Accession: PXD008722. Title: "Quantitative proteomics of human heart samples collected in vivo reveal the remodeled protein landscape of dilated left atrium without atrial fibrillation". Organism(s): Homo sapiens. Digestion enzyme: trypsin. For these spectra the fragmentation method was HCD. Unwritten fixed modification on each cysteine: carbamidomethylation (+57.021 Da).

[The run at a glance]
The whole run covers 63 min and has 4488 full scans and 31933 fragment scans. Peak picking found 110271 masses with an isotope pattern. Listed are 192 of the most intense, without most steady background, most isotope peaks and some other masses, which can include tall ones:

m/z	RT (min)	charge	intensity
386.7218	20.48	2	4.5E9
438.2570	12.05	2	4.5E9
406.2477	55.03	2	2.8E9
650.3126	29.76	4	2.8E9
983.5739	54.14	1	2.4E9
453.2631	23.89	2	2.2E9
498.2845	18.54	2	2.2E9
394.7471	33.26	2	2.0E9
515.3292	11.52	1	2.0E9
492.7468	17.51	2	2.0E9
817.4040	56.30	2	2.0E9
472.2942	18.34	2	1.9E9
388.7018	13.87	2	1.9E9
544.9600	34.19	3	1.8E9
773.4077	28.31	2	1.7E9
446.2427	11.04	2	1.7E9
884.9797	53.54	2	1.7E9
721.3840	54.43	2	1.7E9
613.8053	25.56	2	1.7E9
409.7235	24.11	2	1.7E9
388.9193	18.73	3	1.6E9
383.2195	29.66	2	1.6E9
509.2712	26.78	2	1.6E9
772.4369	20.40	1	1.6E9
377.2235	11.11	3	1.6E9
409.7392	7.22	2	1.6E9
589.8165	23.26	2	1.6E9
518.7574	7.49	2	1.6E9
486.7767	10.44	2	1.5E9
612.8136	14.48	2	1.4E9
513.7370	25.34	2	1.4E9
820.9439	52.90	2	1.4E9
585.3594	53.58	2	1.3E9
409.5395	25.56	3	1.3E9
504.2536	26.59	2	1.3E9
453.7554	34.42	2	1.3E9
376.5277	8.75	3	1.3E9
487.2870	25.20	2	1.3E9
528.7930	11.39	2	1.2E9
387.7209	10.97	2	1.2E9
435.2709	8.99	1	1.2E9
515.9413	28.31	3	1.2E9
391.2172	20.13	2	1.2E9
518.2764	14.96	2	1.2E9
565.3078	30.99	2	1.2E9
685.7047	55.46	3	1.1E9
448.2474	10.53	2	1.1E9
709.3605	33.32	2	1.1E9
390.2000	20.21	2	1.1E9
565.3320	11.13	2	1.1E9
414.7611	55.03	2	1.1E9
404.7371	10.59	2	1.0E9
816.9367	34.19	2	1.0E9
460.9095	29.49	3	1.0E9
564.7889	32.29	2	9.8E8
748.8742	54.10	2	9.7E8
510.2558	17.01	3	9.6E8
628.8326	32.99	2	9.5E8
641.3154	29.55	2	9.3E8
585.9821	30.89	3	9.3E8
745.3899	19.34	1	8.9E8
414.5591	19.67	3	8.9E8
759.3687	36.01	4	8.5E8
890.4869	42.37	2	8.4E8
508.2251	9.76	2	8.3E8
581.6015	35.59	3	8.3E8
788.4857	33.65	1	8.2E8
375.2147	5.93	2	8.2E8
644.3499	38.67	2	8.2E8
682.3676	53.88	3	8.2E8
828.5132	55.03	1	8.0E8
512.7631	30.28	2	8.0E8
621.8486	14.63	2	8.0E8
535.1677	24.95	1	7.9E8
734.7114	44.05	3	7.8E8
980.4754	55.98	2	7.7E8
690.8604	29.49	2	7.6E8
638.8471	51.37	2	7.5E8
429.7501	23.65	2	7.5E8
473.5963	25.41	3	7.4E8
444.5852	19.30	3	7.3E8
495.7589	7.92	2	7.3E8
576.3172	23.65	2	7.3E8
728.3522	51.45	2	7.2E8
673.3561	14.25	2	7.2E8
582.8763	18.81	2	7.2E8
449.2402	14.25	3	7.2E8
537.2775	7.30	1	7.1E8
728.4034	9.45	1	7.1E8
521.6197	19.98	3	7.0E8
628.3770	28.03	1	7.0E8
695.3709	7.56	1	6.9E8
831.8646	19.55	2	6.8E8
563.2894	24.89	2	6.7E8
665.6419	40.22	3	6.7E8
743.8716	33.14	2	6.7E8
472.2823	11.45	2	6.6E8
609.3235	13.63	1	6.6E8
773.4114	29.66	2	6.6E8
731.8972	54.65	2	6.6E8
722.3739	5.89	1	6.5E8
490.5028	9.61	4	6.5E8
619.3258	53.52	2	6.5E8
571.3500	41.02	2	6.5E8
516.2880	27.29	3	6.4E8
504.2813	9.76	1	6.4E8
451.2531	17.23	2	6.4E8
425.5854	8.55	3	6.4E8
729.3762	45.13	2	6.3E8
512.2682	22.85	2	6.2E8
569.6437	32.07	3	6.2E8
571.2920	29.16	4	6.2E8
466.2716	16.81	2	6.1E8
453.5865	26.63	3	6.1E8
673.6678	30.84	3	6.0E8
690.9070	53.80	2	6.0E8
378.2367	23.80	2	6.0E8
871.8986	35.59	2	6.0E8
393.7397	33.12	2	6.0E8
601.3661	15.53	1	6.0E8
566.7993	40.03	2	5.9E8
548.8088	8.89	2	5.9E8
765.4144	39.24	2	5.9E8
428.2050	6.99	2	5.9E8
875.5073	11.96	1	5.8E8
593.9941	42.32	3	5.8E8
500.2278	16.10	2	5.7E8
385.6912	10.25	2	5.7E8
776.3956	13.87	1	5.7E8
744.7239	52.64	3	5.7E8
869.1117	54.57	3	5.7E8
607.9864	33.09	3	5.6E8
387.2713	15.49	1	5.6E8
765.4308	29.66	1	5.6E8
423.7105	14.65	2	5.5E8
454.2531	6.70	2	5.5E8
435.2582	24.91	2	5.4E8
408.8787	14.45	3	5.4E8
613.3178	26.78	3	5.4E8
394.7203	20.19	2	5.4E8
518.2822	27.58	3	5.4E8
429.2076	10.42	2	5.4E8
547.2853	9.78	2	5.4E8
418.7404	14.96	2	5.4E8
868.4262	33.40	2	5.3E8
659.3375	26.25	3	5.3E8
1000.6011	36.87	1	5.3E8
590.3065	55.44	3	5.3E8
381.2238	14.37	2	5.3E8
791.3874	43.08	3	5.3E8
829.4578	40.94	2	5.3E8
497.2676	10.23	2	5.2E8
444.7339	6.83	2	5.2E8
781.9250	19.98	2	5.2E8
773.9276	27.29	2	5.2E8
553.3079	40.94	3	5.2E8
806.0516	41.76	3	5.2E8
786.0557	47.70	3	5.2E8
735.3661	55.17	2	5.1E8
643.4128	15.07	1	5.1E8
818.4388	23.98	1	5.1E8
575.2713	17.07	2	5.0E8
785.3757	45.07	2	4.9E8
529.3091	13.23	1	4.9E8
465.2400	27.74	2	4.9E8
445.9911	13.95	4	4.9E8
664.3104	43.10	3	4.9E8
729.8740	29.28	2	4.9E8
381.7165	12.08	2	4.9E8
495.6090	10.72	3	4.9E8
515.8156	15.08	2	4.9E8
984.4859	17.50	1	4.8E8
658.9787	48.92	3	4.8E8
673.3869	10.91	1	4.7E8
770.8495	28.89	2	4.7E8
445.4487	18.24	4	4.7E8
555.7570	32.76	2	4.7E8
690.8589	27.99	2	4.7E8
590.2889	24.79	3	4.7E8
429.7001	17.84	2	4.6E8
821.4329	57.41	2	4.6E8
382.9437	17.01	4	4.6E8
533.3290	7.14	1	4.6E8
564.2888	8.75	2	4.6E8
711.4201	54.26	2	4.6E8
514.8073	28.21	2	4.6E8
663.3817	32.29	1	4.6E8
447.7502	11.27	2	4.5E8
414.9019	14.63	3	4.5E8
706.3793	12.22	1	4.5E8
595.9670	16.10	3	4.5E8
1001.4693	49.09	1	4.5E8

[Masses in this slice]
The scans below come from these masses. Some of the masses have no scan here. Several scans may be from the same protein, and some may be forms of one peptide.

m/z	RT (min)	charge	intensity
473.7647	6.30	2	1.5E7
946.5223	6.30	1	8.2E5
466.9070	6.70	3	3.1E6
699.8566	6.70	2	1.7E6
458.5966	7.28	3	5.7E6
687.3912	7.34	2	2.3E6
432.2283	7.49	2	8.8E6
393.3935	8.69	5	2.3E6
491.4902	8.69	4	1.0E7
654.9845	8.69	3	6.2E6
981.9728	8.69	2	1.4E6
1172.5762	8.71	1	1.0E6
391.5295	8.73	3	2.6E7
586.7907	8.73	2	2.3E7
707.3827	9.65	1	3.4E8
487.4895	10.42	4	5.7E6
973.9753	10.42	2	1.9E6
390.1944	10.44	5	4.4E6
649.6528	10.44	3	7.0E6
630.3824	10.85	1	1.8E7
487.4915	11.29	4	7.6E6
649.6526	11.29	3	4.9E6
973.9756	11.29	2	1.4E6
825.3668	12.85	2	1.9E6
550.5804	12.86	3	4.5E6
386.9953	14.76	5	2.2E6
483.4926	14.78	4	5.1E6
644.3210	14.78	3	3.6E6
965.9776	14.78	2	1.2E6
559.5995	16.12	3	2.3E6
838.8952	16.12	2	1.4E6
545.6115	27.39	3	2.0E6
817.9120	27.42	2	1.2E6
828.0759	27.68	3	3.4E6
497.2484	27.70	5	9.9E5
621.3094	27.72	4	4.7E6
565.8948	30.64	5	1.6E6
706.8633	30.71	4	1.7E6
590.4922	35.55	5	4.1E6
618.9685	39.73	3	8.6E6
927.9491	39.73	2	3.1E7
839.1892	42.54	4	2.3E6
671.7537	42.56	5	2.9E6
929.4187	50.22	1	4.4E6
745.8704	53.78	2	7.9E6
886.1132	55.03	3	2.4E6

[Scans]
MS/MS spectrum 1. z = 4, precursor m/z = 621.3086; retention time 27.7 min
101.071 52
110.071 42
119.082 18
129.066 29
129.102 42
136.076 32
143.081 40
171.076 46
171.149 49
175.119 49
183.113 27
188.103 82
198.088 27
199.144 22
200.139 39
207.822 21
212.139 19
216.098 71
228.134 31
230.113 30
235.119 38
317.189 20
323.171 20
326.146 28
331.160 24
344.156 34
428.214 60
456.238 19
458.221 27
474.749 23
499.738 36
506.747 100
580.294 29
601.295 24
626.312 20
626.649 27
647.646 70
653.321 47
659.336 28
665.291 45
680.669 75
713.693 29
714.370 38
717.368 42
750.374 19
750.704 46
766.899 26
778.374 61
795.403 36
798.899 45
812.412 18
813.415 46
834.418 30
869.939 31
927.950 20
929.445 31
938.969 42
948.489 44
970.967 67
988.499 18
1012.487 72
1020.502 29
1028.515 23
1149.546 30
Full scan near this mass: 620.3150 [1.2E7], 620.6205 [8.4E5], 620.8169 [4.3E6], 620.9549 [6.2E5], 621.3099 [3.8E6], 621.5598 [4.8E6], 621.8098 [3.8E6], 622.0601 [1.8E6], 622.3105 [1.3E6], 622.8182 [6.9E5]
Interpreted peaks:
175.119 y1
665.291 y5
778.374 y6
458.221 y7++
1012.487 y8
506.747 y8++
1149.546 y9
653.321 y11++
717.368 y12++
798.899 y13++
834.418 y14++
869.939 y15++
580.294 y15+++
970.967 y17++
647.646 y17+++
1020.502 y18++
680.669 y18+++
713.693 y19+++
216.098 b2
344.156 b3
601.295 y5-CH4SO
948.489 y8-CH4SO
474.749 y8-CH4SO++
766.899 y13-CH4SO++
938.969 y17-CH4SO++
988.499 y18-CH4SO++
198.088 b2-H2O
326.146 b3-H2O
188.103 a2
143.081 int AA
171.149 int VV-CO
199.144 int VV
200.139 int QV-CO
228.134 int QV
230.113 int TQ
235.119 int HP
101.071 imm Q
110.071 imm H
136.076 imm Y
Leading candidate: NTQVVSDAAYKGVHPHIVEM[Oxidation]DR
Confidence in the match: very high, 99%

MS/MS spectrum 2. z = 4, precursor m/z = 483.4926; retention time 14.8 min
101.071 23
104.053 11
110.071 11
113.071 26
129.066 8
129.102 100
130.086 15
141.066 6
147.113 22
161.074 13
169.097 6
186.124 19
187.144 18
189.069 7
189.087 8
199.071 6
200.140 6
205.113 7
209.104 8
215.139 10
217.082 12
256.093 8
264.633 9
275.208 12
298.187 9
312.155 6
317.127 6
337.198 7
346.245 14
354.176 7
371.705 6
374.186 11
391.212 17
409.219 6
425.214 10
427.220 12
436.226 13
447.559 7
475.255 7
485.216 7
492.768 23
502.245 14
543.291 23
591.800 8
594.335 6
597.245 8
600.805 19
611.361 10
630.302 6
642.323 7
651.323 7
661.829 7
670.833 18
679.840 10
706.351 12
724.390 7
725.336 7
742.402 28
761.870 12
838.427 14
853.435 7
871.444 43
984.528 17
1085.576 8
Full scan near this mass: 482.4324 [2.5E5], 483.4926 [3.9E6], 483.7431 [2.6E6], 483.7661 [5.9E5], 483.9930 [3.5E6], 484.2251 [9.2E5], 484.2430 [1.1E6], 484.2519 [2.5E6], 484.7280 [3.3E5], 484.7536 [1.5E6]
Interpreted peaks:
147.113 y1
275.208 y2
346.245 y3
611.361 y5
742.402 y6
371.705 y6++
871.444 y7
436.226 y7++
984.528 y8
492.768 y8++
1085.576 y9
543.291 y9++
600.805 y10++
651.323 y11++
679.840 y12++
186.124 b2
374.186 b4
502.245 b5
630.302 b7
129.102 y1-H2O
130.086 y1-NH3
594.335 y5-NH3
853.435 y7-H2O
427.220 y7-H2O++
591.800 y10-H2O++
642.323 y11-H2O++
670.833 y12-H2O++
706.351 y13-H2O++
169.097 b2-NH3
113.071 b3-H2O++
485.216 b5-NH3
129.066 int AG
161.074 int GM-CO
187.144 int TL-CO
189.069 int GM
189.087 int TD-CO
199.071 int TD-H2O
200.140 int AK
209.104 int HA
215.139 int TL
217.082 int TD
317.127 int GMQ
337.198 int HAK
101.071 imm Q
104.053 imm M
110.071 imm H
Leading candidate: GKGMQAGTDTLEMQHAKK
Confidence in the match: very high, 99%

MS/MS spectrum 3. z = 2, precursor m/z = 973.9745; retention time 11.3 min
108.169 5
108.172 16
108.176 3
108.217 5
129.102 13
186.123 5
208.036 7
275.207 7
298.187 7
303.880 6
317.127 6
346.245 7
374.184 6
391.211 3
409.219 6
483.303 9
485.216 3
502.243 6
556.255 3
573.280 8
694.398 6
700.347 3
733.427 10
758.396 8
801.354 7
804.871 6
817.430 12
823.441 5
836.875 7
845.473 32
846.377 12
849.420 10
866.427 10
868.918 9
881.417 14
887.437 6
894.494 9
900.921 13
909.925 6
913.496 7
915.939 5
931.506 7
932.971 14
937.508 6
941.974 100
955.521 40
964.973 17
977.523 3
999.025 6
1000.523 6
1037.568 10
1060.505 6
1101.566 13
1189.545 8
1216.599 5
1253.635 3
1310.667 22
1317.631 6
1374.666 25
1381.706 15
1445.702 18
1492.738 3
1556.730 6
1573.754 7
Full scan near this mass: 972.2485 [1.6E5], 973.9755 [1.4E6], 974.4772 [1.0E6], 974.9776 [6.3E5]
Against scan 2, the neutral mass is about 15.99 Da heavier. Recurring here: that scan's b2, b4, b5, y2 and y3. Moved by the same mass: scan 2's y6 to 758.396, y7 to 887.437, y8 to 1000.523, y9 to 1101.566.
Interpreted peaks:
275.207 y2
346.245 y3
483.303 y4
758.396 y6
887.437 y7
1000.523 y8
1101.566 y9
1216.599 y10
1374.666 y12
1445.702 y13
1573.754 y14
881.417 y16++
186.123 b2
374.184 b4
502.243 b5
573.280 b6
846.377 b9
1060.505 b11
1189.545 b12
801.354 b15++
836.875 b16++
900.921 b17++
129.102 y1-H2O
694.398 y6-CH4SO
823.441 y7-CH4SO
1037.568 y9-CH4SO
1310.667 y12-CH4SO
1381.706 y13-CH4SO
1556.730 y14-NH3
849.420 y16-CH4SO++
485.216 b5-NH3
556.255 b6-NH3
941.974 precursor-CH4SO++
964.973 precursor-H2O++
317.127 int GMQ
Leading candidate: GKGMQAGTDTLEM[Oxidation]QHAKK
Confidence in the match: very high, 98%

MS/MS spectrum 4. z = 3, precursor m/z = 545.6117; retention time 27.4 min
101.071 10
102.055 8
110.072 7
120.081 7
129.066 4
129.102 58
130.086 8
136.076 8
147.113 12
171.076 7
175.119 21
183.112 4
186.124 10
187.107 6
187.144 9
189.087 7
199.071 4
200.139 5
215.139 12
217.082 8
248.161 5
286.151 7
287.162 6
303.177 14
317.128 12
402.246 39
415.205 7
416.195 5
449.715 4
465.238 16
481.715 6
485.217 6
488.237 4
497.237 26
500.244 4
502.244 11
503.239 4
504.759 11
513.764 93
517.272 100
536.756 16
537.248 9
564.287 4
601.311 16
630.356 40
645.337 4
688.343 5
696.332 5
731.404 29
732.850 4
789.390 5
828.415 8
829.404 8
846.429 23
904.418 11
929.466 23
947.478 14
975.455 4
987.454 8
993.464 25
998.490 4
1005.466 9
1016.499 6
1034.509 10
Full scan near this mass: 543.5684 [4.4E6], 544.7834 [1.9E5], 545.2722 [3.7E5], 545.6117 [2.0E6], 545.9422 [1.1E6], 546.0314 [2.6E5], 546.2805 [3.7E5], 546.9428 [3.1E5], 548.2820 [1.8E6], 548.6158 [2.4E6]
Interpreted peaks:
175.119 y1
303.177 y2
402.246 y3
517.272 y4
630.356 y5
731.404 y6
846.429 y7
947.478 y8
1034.509 y9
186.124 b2
502.244 b5
601.311 b6
688.343 b7
789.390 b8
904.418 b9
1005.466 b10
503.239 b10++
286.151 y2-NH3
500.244 y4-NH3
828.415 y7-H2O
829.404 y7-NH3
415.205 y7-NH3++
929.466 y8-H2O
465.238 y8-H2O++
1016.499 y9-H2O
485.217 b5-NH3
987.454 b10-H2O
171.076 int ST-H2O
187.107 int VS
187.144 int TL-CO
189.087 int ST
199.071 int TD-H2O
215.139 int TL
217.082 int TD
317.128 int GMQ
416.195 int GMQV
101.071 imm Q
Leading candidate: GKGMQVSTDTLDVQR
Confidence in the match: very high, 98%

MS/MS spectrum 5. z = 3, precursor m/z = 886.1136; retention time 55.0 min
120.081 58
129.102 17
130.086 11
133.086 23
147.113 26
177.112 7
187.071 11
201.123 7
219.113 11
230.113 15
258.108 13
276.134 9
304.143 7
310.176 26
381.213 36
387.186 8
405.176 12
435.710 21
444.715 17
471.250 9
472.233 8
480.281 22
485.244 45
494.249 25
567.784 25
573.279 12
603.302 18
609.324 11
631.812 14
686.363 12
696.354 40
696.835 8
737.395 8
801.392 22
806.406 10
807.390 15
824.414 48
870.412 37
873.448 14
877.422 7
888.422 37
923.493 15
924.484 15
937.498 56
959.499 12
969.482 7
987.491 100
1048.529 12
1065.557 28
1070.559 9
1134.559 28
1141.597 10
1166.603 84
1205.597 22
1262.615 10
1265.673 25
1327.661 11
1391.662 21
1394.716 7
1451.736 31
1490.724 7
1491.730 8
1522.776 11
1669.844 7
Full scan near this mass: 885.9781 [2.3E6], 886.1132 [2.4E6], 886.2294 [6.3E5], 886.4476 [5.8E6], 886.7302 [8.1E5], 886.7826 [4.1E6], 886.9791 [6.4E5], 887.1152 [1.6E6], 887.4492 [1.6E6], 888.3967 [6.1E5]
Interpreted peaks:
147.113 y1
310.176 y2
381.213 y3
480.281 y4
609.324 y5
696.354 y6
824.414 y7
937.498 y8
1065.557 y9
1166.603 y10
1265.673 y11
1394.716 y12
1451.736 y13
1522.776 y14
1669.844 y15
304.143 b2
472.233 b4
573.279 b5
686.363 b6
801.392 b7
888.422 b8
444.715 b8++
987.491 b9
494.249 b9++
1134.559 b10
567.784 b10++
1205.597 b11
603.302 b11++
1262.615 b12
631.812 b12++
1391.662 b13
1490.724 b14
129.102 y1-H2O
130.086 y1-NH3
806.406 y7-H2O
807.390 y7-NH3
1048.529 y9-NH3
737.395 b7-CH4SO
870.412 b8-H2O
435.710 b8-H2O++
923.493 b9-CH4SO
969.482 b9-H2O
485.244 b9-H2O++
1070.559 b10-CH4SO
1141.597 b11-CH4SO
1327.661 b13-CH4SO
959.499 a9
187.071 int GE
201.123 int VT
219.113 int FA
230.113 int TQ
258.108 int AGE
276.134 int FAG
387.186 int GEVT
405.176 int FAGE
120.081 imm F
1491.730 b14 iso1
Leading candidate: RM[Oxidation]PATIDSVFAGEVTQLQSEVAYK
Confidence in the match: very high, 99%

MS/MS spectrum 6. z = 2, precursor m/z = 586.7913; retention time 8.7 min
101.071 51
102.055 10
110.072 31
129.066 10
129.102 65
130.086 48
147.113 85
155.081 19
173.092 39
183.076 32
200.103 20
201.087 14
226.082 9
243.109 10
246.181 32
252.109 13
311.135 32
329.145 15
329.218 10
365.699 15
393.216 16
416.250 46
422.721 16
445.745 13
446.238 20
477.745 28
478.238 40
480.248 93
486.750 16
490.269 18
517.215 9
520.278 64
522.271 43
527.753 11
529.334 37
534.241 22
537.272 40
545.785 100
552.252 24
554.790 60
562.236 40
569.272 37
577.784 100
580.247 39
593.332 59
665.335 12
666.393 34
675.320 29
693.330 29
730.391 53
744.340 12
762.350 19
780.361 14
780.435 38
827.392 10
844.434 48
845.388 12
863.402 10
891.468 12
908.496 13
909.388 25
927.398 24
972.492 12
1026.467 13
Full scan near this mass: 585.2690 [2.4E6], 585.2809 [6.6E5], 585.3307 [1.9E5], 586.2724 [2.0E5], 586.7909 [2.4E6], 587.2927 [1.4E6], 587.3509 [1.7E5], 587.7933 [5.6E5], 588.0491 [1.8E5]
Interpreted peaks:
147.113 y1
246.181 y2
393.216 y3
480.248 y4
593.332 y5
730.391 y6
365.699 y6++
844.434 y7
422.721 y7++
972.492 y8
486.750 y8++
522.271 y9++
201.087 b2
329.145 b3
580.247 b5
693.330 b6
780.361 b7
927.398 b8
1026.467 b9
129.102 y1-H2O
130.086 y1-NH3
329.218 y3-CH4SO
416.250 y4-CH4SO
529.334 y5-CH4SO
666.393 y6-CH4SO
780.435 y7-CH4SO
908.496 y8-CH4SO
477.745 y8-H2O++
478.238 y8-NH3++
490.269 y9-CH4SO++
183.076 b2-H2O
311.135 b3-H2O
562.236 b5-H2O
675.320 b6-H2O
762.350 b7-H2O
863.402 b8-CH4SO
909.388 b8-H2O
102.055 a1
173.092 a2
552.252 a5
665.335 a6
554.790 precursor-CH4SO++
577.784 precursor-H2O++
200.103 int AQ
243.109 int QN
252.109 int NH
101.071 imm Q
110.072 imm H
Leading candidate: EAQNHISM[Oxidation]VK
Confidence in the match: very high, 99%

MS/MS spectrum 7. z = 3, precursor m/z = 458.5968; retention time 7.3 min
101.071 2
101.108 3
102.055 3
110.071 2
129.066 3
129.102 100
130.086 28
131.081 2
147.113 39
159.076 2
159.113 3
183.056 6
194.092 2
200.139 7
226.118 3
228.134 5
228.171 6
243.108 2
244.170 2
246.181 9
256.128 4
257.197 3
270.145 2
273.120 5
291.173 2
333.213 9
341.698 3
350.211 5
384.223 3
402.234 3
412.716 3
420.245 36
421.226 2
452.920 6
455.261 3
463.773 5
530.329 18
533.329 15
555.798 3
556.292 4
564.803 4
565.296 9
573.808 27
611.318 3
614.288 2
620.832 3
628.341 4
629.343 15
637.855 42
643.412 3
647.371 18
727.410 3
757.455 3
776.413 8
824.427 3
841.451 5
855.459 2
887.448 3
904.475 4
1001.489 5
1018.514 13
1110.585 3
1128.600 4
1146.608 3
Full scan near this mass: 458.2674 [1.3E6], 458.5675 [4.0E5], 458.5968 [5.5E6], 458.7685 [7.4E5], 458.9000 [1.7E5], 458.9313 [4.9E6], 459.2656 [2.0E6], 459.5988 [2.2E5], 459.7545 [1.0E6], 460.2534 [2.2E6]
Interpreted peaks:
147.113 y1
246.181 y2
333.213 y3
420.245 y4
533.329 y5
647.371 y6
776.413 y7
904.475 y8
1018.514 y9
1146.608 y10
573.808 y10++
637.855 y11++
228.171 b2
727.410 b6
841.451 b7
421.226 b7++
1128.600 b10
564.803 b10++
129.102 y1-H2O
130.086 y1-NH3
402.234 y4-H2O
887.448 y8-NH3
1001.489 y9-NH3
565.296 y10-NH3++
629.343 y11-NH3++
291.173 b5-NH3++
824.427 b7-NH3
412.716 b7-NH3++
1110.585 b10-H2O
555.798 b10-H2O++
556.292 b10-NH3++
452.920 precursor-NH3+++
200.139 int NI-CO
228.134 int NI
243.108 int NQ
257.197 int KK
101.071 imm Q
101.108 imm K
102.055 imm E
Leading candidate: VKKNQENISSVK
Confidence in the match: very high, 99%

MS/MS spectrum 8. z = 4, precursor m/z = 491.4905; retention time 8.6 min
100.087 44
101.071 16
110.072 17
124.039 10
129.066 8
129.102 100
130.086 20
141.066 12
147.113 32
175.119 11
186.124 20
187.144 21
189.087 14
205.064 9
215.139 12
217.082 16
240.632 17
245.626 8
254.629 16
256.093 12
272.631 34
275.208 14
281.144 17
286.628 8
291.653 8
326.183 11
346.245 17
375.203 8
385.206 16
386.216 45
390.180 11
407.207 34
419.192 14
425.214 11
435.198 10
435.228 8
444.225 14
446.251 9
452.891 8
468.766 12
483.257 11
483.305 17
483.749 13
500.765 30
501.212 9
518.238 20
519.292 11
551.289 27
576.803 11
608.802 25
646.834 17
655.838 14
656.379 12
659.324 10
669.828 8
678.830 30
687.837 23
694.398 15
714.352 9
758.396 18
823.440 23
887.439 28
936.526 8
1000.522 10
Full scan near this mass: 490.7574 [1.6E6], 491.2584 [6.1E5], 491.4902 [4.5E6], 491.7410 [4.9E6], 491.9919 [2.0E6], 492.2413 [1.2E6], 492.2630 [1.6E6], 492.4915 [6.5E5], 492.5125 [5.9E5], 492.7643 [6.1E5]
Compared with scan 3, this peptide measures about 16.00 Da heavier. The peaks in common include that scan's b2, y2, y3, y4, y6, y7 and y8. Moved by the same mass: scan 3's b4 to 390.180, b5 to 518.238.
Interpreted peaks:
147.113 y1
275.208 y2
346.245 y3
483.305 y4
758.396 y6
887.439 y7
444.225 y7++
1000.522 y8
500.765 y8++
551.289 y9++
608.802 y10++
659.324 y11++
687.837 y12++
186.124 b2
390.180 b4
518.238 b5
129.102 y1-H2O
130.086 y1-NH3
694.398 y6-CH4SO
823.440 y7-CH4SO
936.526 y8-CH4SO
468.766 y8-CH4SO++
519.292 y9-CH4SO++
576.803 y10-CH4SO++
655.838 y12-CH4SO++
678.830 y12-H2O++
714.352 y13-H2O++
326.183 b4-CH4SO
501.212 b5-NH3
286.628 b6-NH3++
101.071 imm Q
110.072 imm H
Leading candidate: GKGM[Oxidation]QAGTDTLEM[Oxidation]QHAKK
Confidence in the match: very high, 99%

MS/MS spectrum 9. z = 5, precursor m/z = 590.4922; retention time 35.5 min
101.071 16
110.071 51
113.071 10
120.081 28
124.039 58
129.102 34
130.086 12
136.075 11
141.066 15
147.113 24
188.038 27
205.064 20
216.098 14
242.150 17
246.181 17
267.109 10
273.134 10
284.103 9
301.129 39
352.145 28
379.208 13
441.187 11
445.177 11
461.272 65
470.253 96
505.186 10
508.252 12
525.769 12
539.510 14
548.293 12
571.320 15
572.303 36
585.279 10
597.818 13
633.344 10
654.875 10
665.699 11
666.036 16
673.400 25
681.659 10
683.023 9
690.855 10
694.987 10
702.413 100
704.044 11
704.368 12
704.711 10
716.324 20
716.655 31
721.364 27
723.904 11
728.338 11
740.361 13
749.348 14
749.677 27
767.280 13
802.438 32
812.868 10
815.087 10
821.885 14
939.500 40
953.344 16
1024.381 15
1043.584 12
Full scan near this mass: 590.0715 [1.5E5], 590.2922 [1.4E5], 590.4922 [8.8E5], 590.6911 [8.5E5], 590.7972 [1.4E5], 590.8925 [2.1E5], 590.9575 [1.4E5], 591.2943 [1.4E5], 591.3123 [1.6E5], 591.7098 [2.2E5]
Interpreted peaks:
147.113 y1
246.181 y2
461.272 y4
702.413 y6
1043.584 y10
654.875 y12++
665.699 y18+++
704.044 y19+++
815.087 y22+++
205.064 b2
505.186 b4
767.280 b6
953.344 b8
1024.381 b9
716.324 b19+++
749.348 b20+++
129.102 y1-H2O
130.086 y1-NH3
571.320 y5-H2O
572.303 y5-NH3
141.066 b2-CH4SO
441.187 b4-CH4SO
101.071 imm Q
110.071 imm H
120.081 imm F
136.075 imm Y
666.036 y18+++ iso1
716.655 b19+++ iso1
749.677 b20+++ iso1
Leading candidate: GM[Oxidation]YHFDADAVEHLHHKGNAVLQSQVK picked at isotope +1
Confidence in the match: very high, 99%

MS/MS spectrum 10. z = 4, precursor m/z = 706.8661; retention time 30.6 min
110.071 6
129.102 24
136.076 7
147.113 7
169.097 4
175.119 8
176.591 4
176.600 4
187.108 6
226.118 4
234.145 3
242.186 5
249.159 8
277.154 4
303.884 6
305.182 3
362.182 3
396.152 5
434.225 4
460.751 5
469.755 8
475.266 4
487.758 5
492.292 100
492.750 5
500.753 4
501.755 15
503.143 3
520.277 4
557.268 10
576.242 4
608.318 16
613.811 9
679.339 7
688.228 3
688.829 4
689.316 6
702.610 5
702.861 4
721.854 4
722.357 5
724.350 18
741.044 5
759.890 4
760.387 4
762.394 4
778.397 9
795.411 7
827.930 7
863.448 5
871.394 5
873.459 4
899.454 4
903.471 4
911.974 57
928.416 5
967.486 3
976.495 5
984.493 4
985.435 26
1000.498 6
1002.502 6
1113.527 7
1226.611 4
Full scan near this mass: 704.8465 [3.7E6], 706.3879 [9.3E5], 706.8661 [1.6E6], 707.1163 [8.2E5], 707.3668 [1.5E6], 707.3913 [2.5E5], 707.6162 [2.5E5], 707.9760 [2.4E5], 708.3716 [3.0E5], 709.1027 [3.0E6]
Interpreted peaks:
147.113 y1
234.145 y2
305.182 y3
434.225 y4
721.854 y13++
778.397 y14++
827.930 y15++
863.448 y16++
911.974 y17++
608.318 y17+++
976.495 y18++
899.454 y25+++
873.459 b8
1002.502 b9
501.755 b9++
741.044 b20+++
129.102 y1-H2O
903.471 y17-NH3++
967.486 y18-H2O++
169.097 b2-NH3
984.493 b9-H2O
492.750 b9-H2O++
702.610 precursor-NH3++++
110.071 imm H
702.861 precursor-NH3++++ iso1
722.357 y13++ iso1
Leading candidate: KGQGIM[Oxidation]NKEPAVIGRPDFEHAVEASK
Confidence in the match: high, 90%

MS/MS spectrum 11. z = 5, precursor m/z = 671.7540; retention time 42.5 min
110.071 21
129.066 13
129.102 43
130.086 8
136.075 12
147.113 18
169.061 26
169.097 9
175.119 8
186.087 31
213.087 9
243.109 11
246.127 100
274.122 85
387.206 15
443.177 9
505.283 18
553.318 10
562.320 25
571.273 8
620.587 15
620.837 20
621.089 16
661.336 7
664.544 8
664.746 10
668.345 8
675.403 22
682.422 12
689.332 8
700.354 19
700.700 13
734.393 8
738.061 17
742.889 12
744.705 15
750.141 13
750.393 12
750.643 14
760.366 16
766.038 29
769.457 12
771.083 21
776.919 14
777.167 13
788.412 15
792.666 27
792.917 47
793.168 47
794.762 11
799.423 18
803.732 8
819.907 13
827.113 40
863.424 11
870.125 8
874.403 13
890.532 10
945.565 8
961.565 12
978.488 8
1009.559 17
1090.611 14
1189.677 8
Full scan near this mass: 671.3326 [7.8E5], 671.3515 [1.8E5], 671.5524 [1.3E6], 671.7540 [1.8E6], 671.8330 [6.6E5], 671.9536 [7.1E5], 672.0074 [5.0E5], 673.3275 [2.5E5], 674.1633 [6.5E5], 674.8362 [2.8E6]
Interpreted peaks:
147.113 y1
562.320 y5
675.403 y6
890.532 y8
961.565 y9
1090.611 y10
1189.677 y11
738.061 y20+++
771.083 y21+++
794.762 y22+++
827.113 y23+++
870.125 y24+++
186.087 b2
243.109 b3
874.403 b8
734.393 b14++
978.488 b18++
129.102 y1-H2O
130.086 y1-NH3
169.061 b2-NH3
110.071 imm H
Leading candidate: GQGIM[Oxidation]NKEPAVIGRPDFEHAVEASKLSSQIK picked at isotope +2
Confidence in the match: very high, 98%

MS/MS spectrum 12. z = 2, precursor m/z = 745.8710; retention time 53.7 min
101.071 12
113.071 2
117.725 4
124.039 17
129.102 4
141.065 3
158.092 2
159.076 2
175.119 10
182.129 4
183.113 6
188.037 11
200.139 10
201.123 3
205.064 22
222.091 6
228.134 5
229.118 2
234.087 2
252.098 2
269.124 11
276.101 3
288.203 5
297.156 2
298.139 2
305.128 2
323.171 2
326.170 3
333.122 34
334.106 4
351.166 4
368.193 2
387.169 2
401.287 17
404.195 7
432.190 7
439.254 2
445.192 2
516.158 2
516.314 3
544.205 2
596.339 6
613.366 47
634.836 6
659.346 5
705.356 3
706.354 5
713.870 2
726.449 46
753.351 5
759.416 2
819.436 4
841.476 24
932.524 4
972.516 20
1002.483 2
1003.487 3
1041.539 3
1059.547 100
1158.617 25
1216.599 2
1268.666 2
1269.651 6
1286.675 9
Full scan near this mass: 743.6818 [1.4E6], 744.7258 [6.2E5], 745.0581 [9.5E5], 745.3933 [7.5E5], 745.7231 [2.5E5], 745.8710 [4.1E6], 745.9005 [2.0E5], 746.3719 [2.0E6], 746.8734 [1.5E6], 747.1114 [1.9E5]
Interpreted peaks:
175.119 y1
288.203 y2
401.287 y3
516.314 y4
613.366 y5
726.449 y6
841.476 y7
972.516 y8
1059.547 y9
1158.617 y10
1286.675 y11
205.064 b2
333.122 b3
432.190 b4
158.092 y1-NH3
596.339 y5-NH3
1041.539 y9-H2O
1268.666 y11-H2O
1269.651 y11-NH3
634.836 y11-H2O++
141.065 b2-CH4SO
269.124 b3-CH4SO
368.193 b4-CH4SO
305.128 a3
404.195 a4
713.870 precursor-CH4SO++
200.139 int QV-CO
201.123 int DI-CO
228.134 int QV
229.118 int DI
276.101 int M[Oxidation]Q
326.170 int DIP
334.106 int SMD
439.254 int IPDI
101.071 imm Q
Leading candidate: GM[Oxidation]QVSMDIPDILR
Confidence in the match: very high, 99%

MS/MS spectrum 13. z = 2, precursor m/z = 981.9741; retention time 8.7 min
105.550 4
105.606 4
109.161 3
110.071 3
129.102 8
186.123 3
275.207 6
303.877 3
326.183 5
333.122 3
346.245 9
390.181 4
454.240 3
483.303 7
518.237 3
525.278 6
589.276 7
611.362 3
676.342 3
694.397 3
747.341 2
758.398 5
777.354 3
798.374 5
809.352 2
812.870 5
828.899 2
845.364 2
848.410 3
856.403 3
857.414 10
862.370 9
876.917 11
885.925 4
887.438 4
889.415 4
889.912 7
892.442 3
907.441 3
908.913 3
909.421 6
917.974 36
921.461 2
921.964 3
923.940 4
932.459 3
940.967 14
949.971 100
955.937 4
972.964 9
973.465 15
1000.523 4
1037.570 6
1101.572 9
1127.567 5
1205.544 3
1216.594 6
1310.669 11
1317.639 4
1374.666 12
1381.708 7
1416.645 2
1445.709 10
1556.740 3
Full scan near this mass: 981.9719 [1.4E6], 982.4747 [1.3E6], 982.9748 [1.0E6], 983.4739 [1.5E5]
Same neutral mass as scan 8, at another charge and at about the same time. Shared peaks include scan 8's b4, b5, y2, y3, y4, y6, y7 and y8.
Interpreted peaks:
275.207 y2
346.245 y3
483.303 y4
611.362 y5
758.398 y6
887.438 y7
1000.523 y8
1101.572 y9
1216.594 y10
1317.639 y11
1374.666 y12
1445.709 y13
889.415 y16++
186.123 b2
390.181 b4
518.237 b5
589.276 b6
747.341 b8
862.370 b9
1205.544 b12
809.352 b15++
908.913 b17++
129.102 y1-H2O
694.397 y6-CH4SO
1037.570 y9-CH4SO
1310.669 y12-CH4SO
1381.708 y13-CH4SO
1556.740 y14-NH3
857.414 y16-CH4SO++
326.183 b4-CH4SO
454.240 b5-CH4SO
525.278 b6-CH4SO
798.374 b9-CH4SO
1416.645 b14-CH4SO
949.971 precursor-CH4SO++
972.964 precursor-H2O++
973.465 precursor-NH3++
333.122 int GM[Oxidation]Q
110.071 imm H
889.912 y16++ iso1
909.421 b17++ iso1
Leading candidate: GKGM[Oxidation]QAGTDTLEM[Oxidation]QHAKK
Confidence in the match: very high, 99%

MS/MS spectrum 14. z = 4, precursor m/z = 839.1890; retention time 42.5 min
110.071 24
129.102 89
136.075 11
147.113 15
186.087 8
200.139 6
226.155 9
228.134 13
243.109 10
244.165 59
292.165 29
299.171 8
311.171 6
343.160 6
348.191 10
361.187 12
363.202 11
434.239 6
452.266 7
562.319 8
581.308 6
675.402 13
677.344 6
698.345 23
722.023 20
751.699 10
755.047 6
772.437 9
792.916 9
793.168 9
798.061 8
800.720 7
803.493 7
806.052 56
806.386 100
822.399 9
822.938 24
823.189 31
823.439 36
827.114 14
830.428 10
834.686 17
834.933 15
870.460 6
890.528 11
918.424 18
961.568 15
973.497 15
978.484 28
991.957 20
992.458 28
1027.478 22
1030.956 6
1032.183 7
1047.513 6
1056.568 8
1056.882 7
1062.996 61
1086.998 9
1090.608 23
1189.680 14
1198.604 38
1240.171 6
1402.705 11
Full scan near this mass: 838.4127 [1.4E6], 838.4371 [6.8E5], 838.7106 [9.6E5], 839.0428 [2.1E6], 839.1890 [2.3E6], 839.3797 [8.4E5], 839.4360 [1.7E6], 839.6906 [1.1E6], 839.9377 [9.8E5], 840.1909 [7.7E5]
Interpreted peaks:
147.113 y1
562.319 y5
675.402 y6
803.493 y7
890.528 y8
961.568 y9
1090.608 y10
1189.680 y11
1240.171 y23++
827.114 y23+++
186.087 b2
243.109 b3
978.484 b18++
698.345 b19+++
722.023 b20+++
755.047 b21+++
798.061 b22+++
129.102 y1-H2O
822.938 precursor-CH4SO++++
834.686 precursor-NH3++++
299.171 int QGI
110.071 imm H
823.189 precursor-CH4SO++++ iso1
823.439 precursor-CH4SO++++ iso2
834.933 precursor-NH3++++ iso1
Leading candidate: GQGIM[Oxidation]NKEPAVIGRPDFEHAVEASKLSSQIK picked at isotope +1
Confidence in the match: high, 85%

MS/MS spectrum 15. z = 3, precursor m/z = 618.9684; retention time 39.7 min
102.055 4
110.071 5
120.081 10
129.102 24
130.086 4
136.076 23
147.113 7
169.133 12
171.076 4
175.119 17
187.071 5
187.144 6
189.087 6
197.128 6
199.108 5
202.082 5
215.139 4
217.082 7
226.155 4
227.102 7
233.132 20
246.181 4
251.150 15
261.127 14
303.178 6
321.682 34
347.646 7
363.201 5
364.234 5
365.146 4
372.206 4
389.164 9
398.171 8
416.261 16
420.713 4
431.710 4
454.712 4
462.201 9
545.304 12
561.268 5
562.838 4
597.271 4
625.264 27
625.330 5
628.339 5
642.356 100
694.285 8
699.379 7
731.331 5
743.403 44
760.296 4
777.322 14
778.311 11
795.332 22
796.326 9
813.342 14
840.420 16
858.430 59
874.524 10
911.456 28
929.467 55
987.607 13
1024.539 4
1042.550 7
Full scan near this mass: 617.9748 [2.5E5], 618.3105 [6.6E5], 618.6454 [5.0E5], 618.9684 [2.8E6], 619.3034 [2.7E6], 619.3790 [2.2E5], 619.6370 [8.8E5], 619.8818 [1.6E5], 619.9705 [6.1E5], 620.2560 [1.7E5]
Interpreted peaks:
175.119 y1
303.178 y2
416.261 y3
545.304 y4
642.356 y5
321.682 y5++
743.403 y6
372.206 y6++
858.430 y7
929.467 y8
1042.550 y9
261.127 b2
462.201 b4
625.264 b5
813.342 b7
625.330 y5-NH3
363.201 y6-H2O++
840.420 y7-H2O
420.713 y7-H2O++
911.456 y8-H2O
1024.539 y9-H2O
197.128 b2-CH4SO
561.268 b5-CH4SO
694.285 b6-H2O
795.332 b7-H2O
233.132 a2
597.271 a5
171.076 int ST-H2O
187.071 int AD
187.144 int TI-CO
189.087 int ST
199.108 int TP
202.082 int SN
215.139 int TI
217.082 int DT
227.102 int PE
365.146 int SNY
102.055 imm E
136.076 imm Y
Leading candidate: M[Oxidation]LSNYSTIADTPEIQR
Confidence in the match: very high, 99%

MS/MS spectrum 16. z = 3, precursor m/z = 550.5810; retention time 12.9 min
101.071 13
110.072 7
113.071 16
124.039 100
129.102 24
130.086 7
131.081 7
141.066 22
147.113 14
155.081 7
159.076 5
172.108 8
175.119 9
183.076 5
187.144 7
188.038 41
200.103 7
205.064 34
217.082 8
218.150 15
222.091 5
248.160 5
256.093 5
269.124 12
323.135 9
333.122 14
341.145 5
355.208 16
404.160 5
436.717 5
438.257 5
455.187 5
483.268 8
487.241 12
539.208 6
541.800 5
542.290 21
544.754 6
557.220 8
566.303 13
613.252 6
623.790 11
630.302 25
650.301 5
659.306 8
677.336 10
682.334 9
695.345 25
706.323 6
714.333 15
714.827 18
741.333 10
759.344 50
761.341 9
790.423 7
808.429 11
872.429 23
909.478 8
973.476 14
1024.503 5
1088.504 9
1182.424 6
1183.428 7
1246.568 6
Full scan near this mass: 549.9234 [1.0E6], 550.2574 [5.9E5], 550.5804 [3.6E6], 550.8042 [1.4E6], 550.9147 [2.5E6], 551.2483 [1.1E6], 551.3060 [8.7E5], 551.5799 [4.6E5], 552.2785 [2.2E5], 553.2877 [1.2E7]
Interpreted peaks:
147.113 y1
218.150 y2
355.208 y3
483.268 y4
630.302 y5
759.344 y6
872.429 y7
436.717 y7++
973.476 y8
487.241 y8++
1088.504 y9
544.754 y9++
1246.568 y11
623.790 y11++
659.306 y12++
205.064 b2
333.122 b3
404.160 b4
129.102 y1-H2O
130.086 y1-NH3
566.303 y5-CH4SO
695.345 y6-CH4SO
741.333 y6-H2O
808.429 y7-CH4SO
909.478 y8-CH4SO
1024.503 y9-CH4SO
650.301 y12-H2O++
714.333 y13-H2O++
714.827 y13-NH3++
141.066 b2-CH4SO
269.124 b3-CH4SO
131.081 int GT-CO
159.076 int GT
172.108 int QA-CO
200.103 int QA
217.082 int TD
101.071 imm Q
110.072 imm H
Leading candidate: GM[Oxidation]QAGTDTLEM[Oxidation]QHAK
Confidence in the match: very high, 99%

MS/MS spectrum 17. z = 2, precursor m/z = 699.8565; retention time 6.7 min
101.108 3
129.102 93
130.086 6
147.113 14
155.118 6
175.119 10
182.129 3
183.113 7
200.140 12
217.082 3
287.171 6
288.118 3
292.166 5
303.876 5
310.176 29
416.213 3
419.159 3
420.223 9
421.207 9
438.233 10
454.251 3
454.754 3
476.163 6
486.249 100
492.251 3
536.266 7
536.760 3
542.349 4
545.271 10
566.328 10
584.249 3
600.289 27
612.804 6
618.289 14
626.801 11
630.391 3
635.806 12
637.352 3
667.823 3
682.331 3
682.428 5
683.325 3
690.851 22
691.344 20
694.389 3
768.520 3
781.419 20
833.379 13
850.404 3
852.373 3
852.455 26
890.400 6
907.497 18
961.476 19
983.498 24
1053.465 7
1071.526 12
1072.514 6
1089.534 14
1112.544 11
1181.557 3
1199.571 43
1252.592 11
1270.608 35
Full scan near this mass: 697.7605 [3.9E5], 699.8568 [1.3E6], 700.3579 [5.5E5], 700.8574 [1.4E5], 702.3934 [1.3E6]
Interpreted peaks:
147.113 y1
310.176 y2
438.233 y3
566.328 y4
694.389 y5
781.419 y6
852.455 y7
983.498 y8
492.251 y8++
1112.544 y9
1199.571 y10
600.289 y10++
1270.608 y11
635.806 y11++
200.140 b2
287.171 b3
416.213 b4
618.289 b6
833.379 b8
961.476 b9
1089.534 b10
545.271 b10++
1252.592 b11
626.801 b11++
129.102 y1-H2O
130.086 y1-NH3
292.166 y2-H2O
420.223 y3-H2O
421.207 y3-NH3
1181.557 y10-H2O
182.129 b2-H2O
183.113 b2-NH3
1071.526 b10-H2O
1072.514 b10-NH3
536.266 b10-H2O++
536.760 b10-NH3++
101.108 a1
690.851 precursor-H2O++
691.344 precursor-NH3++
217.082 int SE
288.118 int ASE
419.159 int ASEM
Leading candidate: KASEMASQKQYK
Confidence in the match: very high, 99%

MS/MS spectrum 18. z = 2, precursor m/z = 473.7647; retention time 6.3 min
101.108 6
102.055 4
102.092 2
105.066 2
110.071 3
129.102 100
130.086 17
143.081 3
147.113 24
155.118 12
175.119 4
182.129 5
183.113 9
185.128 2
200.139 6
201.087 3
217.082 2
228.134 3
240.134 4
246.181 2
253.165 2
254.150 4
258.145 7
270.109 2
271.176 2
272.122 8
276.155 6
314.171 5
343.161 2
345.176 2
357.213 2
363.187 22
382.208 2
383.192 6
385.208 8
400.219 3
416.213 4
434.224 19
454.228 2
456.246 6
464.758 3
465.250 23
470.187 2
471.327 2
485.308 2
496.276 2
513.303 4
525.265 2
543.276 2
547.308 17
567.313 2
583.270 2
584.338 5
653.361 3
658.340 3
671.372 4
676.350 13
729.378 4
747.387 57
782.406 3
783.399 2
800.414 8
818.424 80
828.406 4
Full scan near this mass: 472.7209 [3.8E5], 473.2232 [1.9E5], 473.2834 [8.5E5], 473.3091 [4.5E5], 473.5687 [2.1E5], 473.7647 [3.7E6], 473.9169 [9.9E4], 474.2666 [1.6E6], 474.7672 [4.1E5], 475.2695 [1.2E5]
Interpreted peaks:
147.113 y1
276.155 y2
363.187 y3
434.224 y4
547.308 y5
676.350 y6
747.387 y7
818.424 y8
200.139 b2
271.176 b3
400.219 b4
513.303 b5
584.338 b6
671.372 b7
800.414 b8
129.102 y1-H2O
130.086 y1-NH3
258.145 y2-H2O
345.176 y3-H2O
416.213 y4-H2O
658.340 y6-H2O
729.378 y7-H2O
182.129 b2-H2O
183.113 b2-NH3
253.165 b3-H2O
254.150 b3-NH3
382.208 b4-H2O
383.192 b4-NH3
496.276 b5-NH3
567.313 b6-NH3
653.361 b7-H2O
782.406 b8-H2O
101.108 a1
485.308 a5
464.758 precursor-H2O++
465.250 precursor-NH3++
143.081 int AA
185.128 int IA
201.087 int AE
217.082 int SE
272.122 int AAE
314.171 int AEI
385.208 int AAEI
102.055 imm E
Leading candidate: KAAEIASEK
Confidence in the match: very high, 99%

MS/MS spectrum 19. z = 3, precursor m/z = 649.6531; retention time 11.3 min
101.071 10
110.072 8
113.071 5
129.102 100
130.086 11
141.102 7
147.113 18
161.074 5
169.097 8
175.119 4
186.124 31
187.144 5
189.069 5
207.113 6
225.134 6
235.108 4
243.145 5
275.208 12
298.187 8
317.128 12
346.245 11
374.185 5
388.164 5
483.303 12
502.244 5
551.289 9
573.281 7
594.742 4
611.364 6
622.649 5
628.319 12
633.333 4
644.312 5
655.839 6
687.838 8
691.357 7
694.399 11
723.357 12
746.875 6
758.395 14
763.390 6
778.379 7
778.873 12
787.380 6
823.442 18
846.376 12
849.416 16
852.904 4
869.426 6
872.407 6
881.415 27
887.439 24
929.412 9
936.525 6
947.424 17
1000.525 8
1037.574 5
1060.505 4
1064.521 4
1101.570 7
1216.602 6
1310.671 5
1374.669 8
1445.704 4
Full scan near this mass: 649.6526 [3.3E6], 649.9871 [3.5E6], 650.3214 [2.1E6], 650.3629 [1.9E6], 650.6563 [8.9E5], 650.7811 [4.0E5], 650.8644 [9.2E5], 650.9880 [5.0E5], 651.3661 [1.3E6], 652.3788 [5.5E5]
Same neutral mass as scan 3, at another charge and at about the same time. Recurring here: scan 3's y6, y7, y8, y9, y10, y12, y13 and y16++.
Interpreted peaks:
147.113 y1
275.208 y2
346.245 y3
483.303 y4
611.364 y5
758.395 y6
887.439 y7
1000.525 y8
1101.570 y9
551.289 y9++
1216.602 y10
1374.669 y12
687.838 y12++
1445.704 y13
723.357 y13++
787.380 y14++
852.904 y15++
881.415 y16++
186.124 b2
243.145 b3
374.185 b4
502.244 b5
573.281 b6
846.376 b9
947.424 b10
1060.505 b11
129.102 y1-H2O
130.086 y1-NH3
694.399 y6-CH4SO
823.442 y7-CH4SO
869.426 y7-H2O
936.525 y8-CH4SO
1037.574 y9-CH4SO
1310.671 y12-CH4SO
655.839 y12-CH4SO++
691.357 y13-CH4SO++
778.379 y14-H2O++
778.873 y14-NH3++
849.416 y16-CH4SO++
872.407 y16-H2O++
169.097 b2-NH3
225.134 b3-H2O
113.071 b3-H2O++
929.412 b10-H2O
628.319 precursor-CH4SO+++
161.074 int GM-CO
189.069 int GM
317.128 int GMQ
388.164 int GMQA
101.071 imm Q
110.072 imm H
Leading candidate: GKGMQAGTDTLEM[Oxidation]QHAKK
Confidence in the match: very high, 99%

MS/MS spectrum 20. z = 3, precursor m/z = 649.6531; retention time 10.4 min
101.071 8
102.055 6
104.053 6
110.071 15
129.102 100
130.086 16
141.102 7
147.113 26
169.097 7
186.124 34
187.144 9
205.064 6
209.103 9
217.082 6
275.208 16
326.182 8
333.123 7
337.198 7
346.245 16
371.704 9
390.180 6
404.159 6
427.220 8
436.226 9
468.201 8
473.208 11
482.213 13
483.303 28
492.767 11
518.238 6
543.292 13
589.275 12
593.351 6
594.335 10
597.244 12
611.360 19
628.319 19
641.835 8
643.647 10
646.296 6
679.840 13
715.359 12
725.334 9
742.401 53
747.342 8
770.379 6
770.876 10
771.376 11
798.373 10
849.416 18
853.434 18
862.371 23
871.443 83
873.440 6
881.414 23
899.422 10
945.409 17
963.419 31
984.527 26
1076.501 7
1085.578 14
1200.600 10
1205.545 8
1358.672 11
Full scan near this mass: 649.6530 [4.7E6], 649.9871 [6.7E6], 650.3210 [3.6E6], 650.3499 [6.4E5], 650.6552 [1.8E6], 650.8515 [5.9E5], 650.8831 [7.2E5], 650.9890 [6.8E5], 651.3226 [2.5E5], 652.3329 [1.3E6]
The same precursor as scan 19. A modification may sit on another residue here, which would move the fragments between the two sites. Recurring here: scan 19's b2, y1, y2, y3, y4, y5 and y16++.
Interpreted peaks:
147.113 y1
275.208 y2
346.245 y3
483.303 y4
611.360 y5
742.401 y6
371.704 y6++
871.443 y7
436.226 y7++
984.527 y8
492.767 y8++
1085.578 y9
543.292 y9++
1200.600 y10
1358.672 y12
679.840 y12++
715.359 y13++
881.414 y16++
186.124 b2
390.180 b4
518.238 b5
589.275 b6
646.296 b7
747.342 b8
862.371 b9
963.419 b10
482.213 b10++
1076.501 b11
1205.545 b12
129.102 y1-H2O
130.086 y1-NH3
594.335 y5-NH3
853.434 y7-H2O
427.220 y7-H2O++
770.379 y14-H2O++
770.876 y14-NH3++
849.416 y16-CH4SO++
169.097 b2-NH3
326.182 b4-CH4SO
798.373 b9-CH4SO
899.422 b10-CH4SO
945.409 b10-H2O
473.208 b10-H2O++
628.319 precursor-CH4SO+++
643.647 precursor-H2O+++
205.064 int GM[Oxidation]
209.103 int HA
217.082 int TD
333.123 int GM[Oxidation]Q
337.198 int HAK
404.159 int GM[Oxidation]QA
468.201 int MQHA
101.071 imm Q
102.055 imm E
104.053 imm M
110.071 imm H
771.376 y14-NH3++ iso1
Leading candidate: GKGM[Oxidation]QAGTDTLEMQHAKK
Confidence in the match: very high, 99%

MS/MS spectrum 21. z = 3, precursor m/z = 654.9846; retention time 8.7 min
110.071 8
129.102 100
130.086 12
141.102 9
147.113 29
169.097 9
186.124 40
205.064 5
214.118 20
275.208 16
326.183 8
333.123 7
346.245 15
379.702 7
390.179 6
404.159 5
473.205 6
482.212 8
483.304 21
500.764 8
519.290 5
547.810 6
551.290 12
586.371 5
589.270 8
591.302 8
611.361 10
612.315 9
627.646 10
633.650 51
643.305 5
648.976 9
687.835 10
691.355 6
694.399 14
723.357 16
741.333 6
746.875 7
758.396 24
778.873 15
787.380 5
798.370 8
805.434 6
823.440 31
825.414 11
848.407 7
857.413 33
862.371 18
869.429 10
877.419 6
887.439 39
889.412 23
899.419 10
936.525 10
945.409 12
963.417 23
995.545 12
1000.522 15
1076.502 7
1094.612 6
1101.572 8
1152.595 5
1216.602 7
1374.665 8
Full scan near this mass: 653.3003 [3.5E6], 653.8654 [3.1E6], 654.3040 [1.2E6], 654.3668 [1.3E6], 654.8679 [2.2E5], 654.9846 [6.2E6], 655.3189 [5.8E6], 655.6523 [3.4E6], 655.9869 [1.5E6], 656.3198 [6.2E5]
Same neutral mass as scan 8, in a different charge state and at about the same time. Shared peaks include that scan's y3, y4, y6, y7, y8, y8++, y9++ and y12++.
Interpreted peaks:
147.113 y1
275.208 y2
346.245 y3
483.304 y4
611.361 y5
758.396 y6
379.702 y6++
887.439 y7
1000.522 y8
500.764 y8++
1101.572 y9
551.290 y9++
1216.602 y10
1374.665 y12
687.835 y12++
723.357 y13++
787.380 y14++
889.412 y16++
186.124 b2
390.179 b4
589.270 b6
862.371 b9
963.417 b10
482.212 b10++
1076.502 b11
129.102 y1-H2O
130.086 y1-NH3
694.399 y6-CH4SO
823.440 y7-CH4SO
869.429 y7-H2O
936.525 y8-CH4SO
519.290 y9-CH4SO++
1152.595 y10-CH4SO
691.355 y13-CH4SO++
778.873 y14-NH3++
857.413 y16-CH4SO++
169.097 b2-NH3
326.183 b4-CH4SO
798.370 b9-CH4SO
899.419 b10-CH4SO
945.409 b10-H2O
473.205 b10-H2O++
633.650 precursor-CH4SO+++
648.976 precursor-H2O+++
205.064 int GM[Oxidation]
333.123 int GM[Oxidation]Q
404.159 int GM[Oxidation]QA
110.071 imm H
Leading candidate: GKGM[Oxidation]QAGTDTLEM[Oxidation]QHAKK
Confidence in the match: very high, 99%

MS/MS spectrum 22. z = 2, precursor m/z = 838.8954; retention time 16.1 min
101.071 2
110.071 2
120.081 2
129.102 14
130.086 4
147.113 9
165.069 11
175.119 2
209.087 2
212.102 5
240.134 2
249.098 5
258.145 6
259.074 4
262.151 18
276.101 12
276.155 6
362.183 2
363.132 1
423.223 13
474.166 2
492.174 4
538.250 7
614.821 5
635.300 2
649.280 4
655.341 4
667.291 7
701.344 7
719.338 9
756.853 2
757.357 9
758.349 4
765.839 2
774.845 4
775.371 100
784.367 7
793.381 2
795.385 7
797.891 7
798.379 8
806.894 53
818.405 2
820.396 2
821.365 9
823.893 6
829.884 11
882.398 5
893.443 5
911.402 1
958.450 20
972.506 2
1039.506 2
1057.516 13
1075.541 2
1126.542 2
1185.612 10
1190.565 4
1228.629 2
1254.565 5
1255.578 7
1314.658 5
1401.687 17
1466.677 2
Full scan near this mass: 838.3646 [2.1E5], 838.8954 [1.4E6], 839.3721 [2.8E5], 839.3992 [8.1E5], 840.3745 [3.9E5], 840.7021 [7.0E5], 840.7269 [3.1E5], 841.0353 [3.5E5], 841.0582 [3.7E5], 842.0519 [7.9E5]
Interpreted peaks:
147.113 y1
276.155 y2
423.223 y3
538.250 y4
667.291 y5
795.385 y6
958.450 y7
1057.516 y8
1185.612 y9
1314.658 y10
1401.687 y11
701.344 y11++
276.101 b2
363.132 b3
492.174 b4
719.338 b6
882.398 b7
1254.565 b10
765.839 b12++
129.102 y1-H2O
130.086 y1-NH3
258.145 y2-H2O
649.280 y5-H2O
1039.506 y8-H2O
212.102 b2-CH4SO
259.074 b2-NH3
474.166 b4-H2O
655.341 b6-CH4SO
818.405 b7-CH4SO
1075.541 b9-CH4SO
1190.565 b10-CH4SO
1466.677 b12-CH4SO
806.894 precursor-CH4SO++
829.884 precursor-H2O++
101.071 imm Q
120.081 imm F
1255.578 b10 iso1
Leading candidate: M[Oxidation]QSEKVYKEDFEK
Confidence in the match: very high, 99%

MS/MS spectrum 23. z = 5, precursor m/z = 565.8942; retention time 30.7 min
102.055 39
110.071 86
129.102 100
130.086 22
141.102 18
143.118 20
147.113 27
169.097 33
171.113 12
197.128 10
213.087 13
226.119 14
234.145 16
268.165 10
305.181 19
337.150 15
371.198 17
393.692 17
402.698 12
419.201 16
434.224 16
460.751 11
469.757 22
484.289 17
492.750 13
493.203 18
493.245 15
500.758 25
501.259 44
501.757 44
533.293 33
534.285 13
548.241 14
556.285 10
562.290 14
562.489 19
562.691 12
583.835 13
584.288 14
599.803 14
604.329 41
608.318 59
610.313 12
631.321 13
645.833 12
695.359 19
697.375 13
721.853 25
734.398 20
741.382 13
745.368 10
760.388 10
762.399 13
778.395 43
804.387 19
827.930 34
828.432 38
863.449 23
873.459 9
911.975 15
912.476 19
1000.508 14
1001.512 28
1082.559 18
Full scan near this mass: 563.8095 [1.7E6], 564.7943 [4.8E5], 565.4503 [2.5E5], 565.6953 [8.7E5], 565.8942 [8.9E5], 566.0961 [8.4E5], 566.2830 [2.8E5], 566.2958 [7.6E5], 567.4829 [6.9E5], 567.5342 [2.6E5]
Interpreted peaks:
147.113 y1
234.145 y2
305.181 y3
434.224 y4
533.293 y5
604.329 y6
741.382 y7
721.853 y13++
778.395 y14++
827.930 y15++
863.449 y16++
911.975 y17++
608.318 y17+++
484.289 b5
631.321 b6
745.368 b7
873.459 b8
501.757 b9++
695.359 b19+++
129.102 y1-H2O
130.086 y1-NH3
169.097 b2-NH3
492.750 b9-H2O++
493.245 b9-NH3++
562.290 precursor-NH3^5
143.118 int GI-CO
171.113 int GI
213.087 int PD
268.165 int PAV
102.055 imm E
110.071 imm H
562.489 precursor-NH3^5 iso1
562.691 precursor-NH3^5 iso2
828.432 y15++ iso1
912.476 y17++ iso1
Leading candidate: KGQGIM[Oxidation]NKEPAVIGRPDFEHAVEASK picked at isotope +1
Confidence in the match: very high, 99%

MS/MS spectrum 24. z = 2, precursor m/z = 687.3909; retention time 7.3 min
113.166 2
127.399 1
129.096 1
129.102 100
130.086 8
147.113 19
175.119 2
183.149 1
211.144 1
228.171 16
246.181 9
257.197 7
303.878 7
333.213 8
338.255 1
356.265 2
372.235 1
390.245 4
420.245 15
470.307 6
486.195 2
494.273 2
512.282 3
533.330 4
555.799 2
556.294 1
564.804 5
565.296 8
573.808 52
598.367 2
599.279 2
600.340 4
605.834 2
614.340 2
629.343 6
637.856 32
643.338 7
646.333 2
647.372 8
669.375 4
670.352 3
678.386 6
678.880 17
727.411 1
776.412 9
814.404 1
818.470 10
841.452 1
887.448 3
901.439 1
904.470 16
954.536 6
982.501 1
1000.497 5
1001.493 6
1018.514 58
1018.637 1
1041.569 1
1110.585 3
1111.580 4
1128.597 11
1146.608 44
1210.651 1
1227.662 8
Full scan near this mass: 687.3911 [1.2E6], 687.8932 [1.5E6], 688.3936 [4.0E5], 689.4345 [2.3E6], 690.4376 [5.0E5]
Same neutral mass as scan 7, at another charge and at about the same time. The peaks in common include scan 7's y5, y6, y7, y8, y9, y10, y10++ and y11++.
Interpreted peaks:
147.113 y1
246.181 y2
333.213 y3
420.245 y4
533.330 y5
647.372 y6
776.412 y7
904.470 y8
1018.514 y9
1146.608 y10
573.808 y10++
637.856 y11++
228.171 b2
356.265 b3
470.307 b4
598.367 b5
727.411 b6
841.452 b7
954.536 b8
1041.569 b9
1128.597 b10
564.804 b10++
1227.662 b11
614.340 b11++
129.102 y1-H2O
130.086 y1-NH3
887.448 y8-NH3
1000.497 y9-H2O
1001.493 y9-NH3
565.296 y10-NH3++
629.343 y11-NH3++
211.144 b2-NH3
338.255 b3-H2O
512.282 b9-H2O++
1110.585 b10-H2O
1111.580 b10-NH3
555.799 b10-H2O++
556.294 b10-NH3++
1210.651 b11-NH3
678.386 precursor-H2O++
678.880 precursor-NH3++
257.197 int KK
486.195 int NQEN
Leading candidate: VKKNQENISSVK
Confidence in the match: very high, 99%

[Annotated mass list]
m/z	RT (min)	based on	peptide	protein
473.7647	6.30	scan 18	KAAEIASEK	NEBL
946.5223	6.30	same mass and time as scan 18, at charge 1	KAAEIASEK	NEBL
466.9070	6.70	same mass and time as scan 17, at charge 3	KASEMASQKQYK	NEBL
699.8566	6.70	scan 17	KASEMASQKQYK	NEBL
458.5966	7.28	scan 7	VKKNQENISSVK	NEBL
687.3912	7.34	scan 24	VKKNQENISSVK	NEBL
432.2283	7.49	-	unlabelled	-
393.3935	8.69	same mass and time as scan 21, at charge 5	GKGM[Oxidation]QAGTDTLEM[Oxidation]QHAKK	NEBL
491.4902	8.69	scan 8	GKGM[Oxidation]QAGTDTLEM[Oxidation]QHAKK	NEBL
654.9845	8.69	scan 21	GKGM[Oxidation]QAGTDTLEM[Oxidation]QHAKK	NEBL
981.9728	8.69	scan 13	GKGM[Oxidation]QAGTDTLEM[Oxidation]QHAKK	NEBL
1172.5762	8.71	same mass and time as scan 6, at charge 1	EAQNHISM[Oxidation]VK	NEBL
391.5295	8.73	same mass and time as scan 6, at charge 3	EAQNHISM[Oxidation]VK	NEBL
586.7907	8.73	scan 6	EAQNHISM[Oxidation]VK	NEBL
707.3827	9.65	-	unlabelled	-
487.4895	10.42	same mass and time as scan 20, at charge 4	GKGM[Oxidation]QAGTDTLEMQHAKK	NEBL
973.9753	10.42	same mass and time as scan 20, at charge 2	GKGM[Oxidation]QAGTDTLEMQHAKK	NEBL
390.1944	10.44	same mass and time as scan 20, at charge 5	GKGM[Oxidation]QAGTDTLEMQHAKK	NEBL
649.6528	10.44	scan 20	GKGM[Oxidation]QAGTDTLEMQHAKK	NEBL
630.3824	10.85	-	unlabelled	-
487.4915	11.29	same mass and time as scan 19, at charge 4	GKGMQAGTDTLEM[Oxidation]QHAKK	NEBL
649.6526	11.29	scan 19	GKGMQAGTDTLEM[Oxidation]QHAKK	NEBL
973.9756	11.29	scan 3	GKGMQAGTDTLEM[Oxidation]QHAKK	NEBL
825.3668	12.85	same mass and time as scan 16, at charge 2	GM[Oxidation]QAGTDTLEM[Oxidation]QHAK	NEBL
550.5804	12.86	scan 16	GM[Oxidation]QAGTDTLEM[Oxidation]QHAK	NEBL
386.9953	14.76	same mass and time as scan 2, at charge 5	GKGMQAGTDTLEMQHAKK	NEBL
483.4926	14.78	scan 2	GKGMQAGTDTLEMQHAKK	NEBL
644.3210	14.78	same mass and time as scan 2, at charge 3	GKGMQAGTDTLEMQHAKK	NEBL
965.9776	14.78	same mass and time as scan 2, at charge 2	GKGMQAGTDTLEMQHAKK	NEBL
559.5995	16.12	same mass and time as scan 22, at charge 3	M[Oxidation]QSEKVYKEDFEK	NEBL
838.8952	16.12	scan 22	M[Oxidation]QSEKVYKEDFEK	NEBL
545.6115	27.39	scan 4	GKGMQVSTDTLDVQR	NEBL
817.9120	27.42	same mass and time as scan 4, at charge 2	GKGMQVSTDTLDVQR	NEBL
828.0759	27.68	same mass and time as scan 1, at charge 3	NTQVVSDAAYKGVHPHIVEM[Oxidation]DR	NEBL
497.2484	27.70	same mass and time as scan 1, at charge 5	NTQVVSDAAYKGVHPHIVEM[Oxidation]DR	NEBL
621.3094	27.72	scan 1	NTQVVSDAAYKGVHPHIVEM[Oxidation]DR	NEBL
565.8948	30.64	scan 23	KGQGIM[Oxidation]NKEPAVIGRPDFEHAVEASK picked at isotope +1	NEBL
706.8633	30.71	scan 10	KGQGIM[Oxidation]NKEPAVIGRPDFEHAVEASK	NEBL
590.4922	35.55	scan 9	GM[Oxidation]YHFDADAVEHLHHKGNAVLQSQVK picked at isotope +1	NEBL
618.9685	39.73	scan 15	M[Oxidation]LSNYSTIADTPEIQR	NEBL
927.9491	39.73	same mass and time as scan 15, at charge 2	M[Oxidation]LSNYSTIADTPEIQR	NEBL
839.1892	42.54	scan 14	GQGIM[Oxidation]NKEPAVIGRPDFEHAVEASKLSSQIK picked at isotope +1	NEBL
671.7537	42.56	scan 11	GQGIM[Oxidation]NKEPAVIGRPDFEHAVEASKLSSQIK picked at isotope +2	NEBL
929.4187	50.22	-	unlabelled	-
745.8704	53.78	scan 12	GM[Oxidation]QVSMDIPDILR	NEBL
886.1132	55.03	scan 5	RM[Oxidation]PATIDSVFAGEVTQLQSEVAYK	NEBL

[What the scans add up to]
- Scans 1, 2, 3, 4, 5, 6, 7, 8, 9, 10, 11, 12, 13, 14, 15, 16, 17, 18, 19, 20, 21, 22, 23 and 24: 15 peptides of Nebulette (NEBL, O76041). These scans cover residues 104-127, 199-230, 313-338, 369-381, 459-484, 496-510, 513-524, 535-547, 567-582, 738-749, 775-784 and 812-833 of its 1014 residues.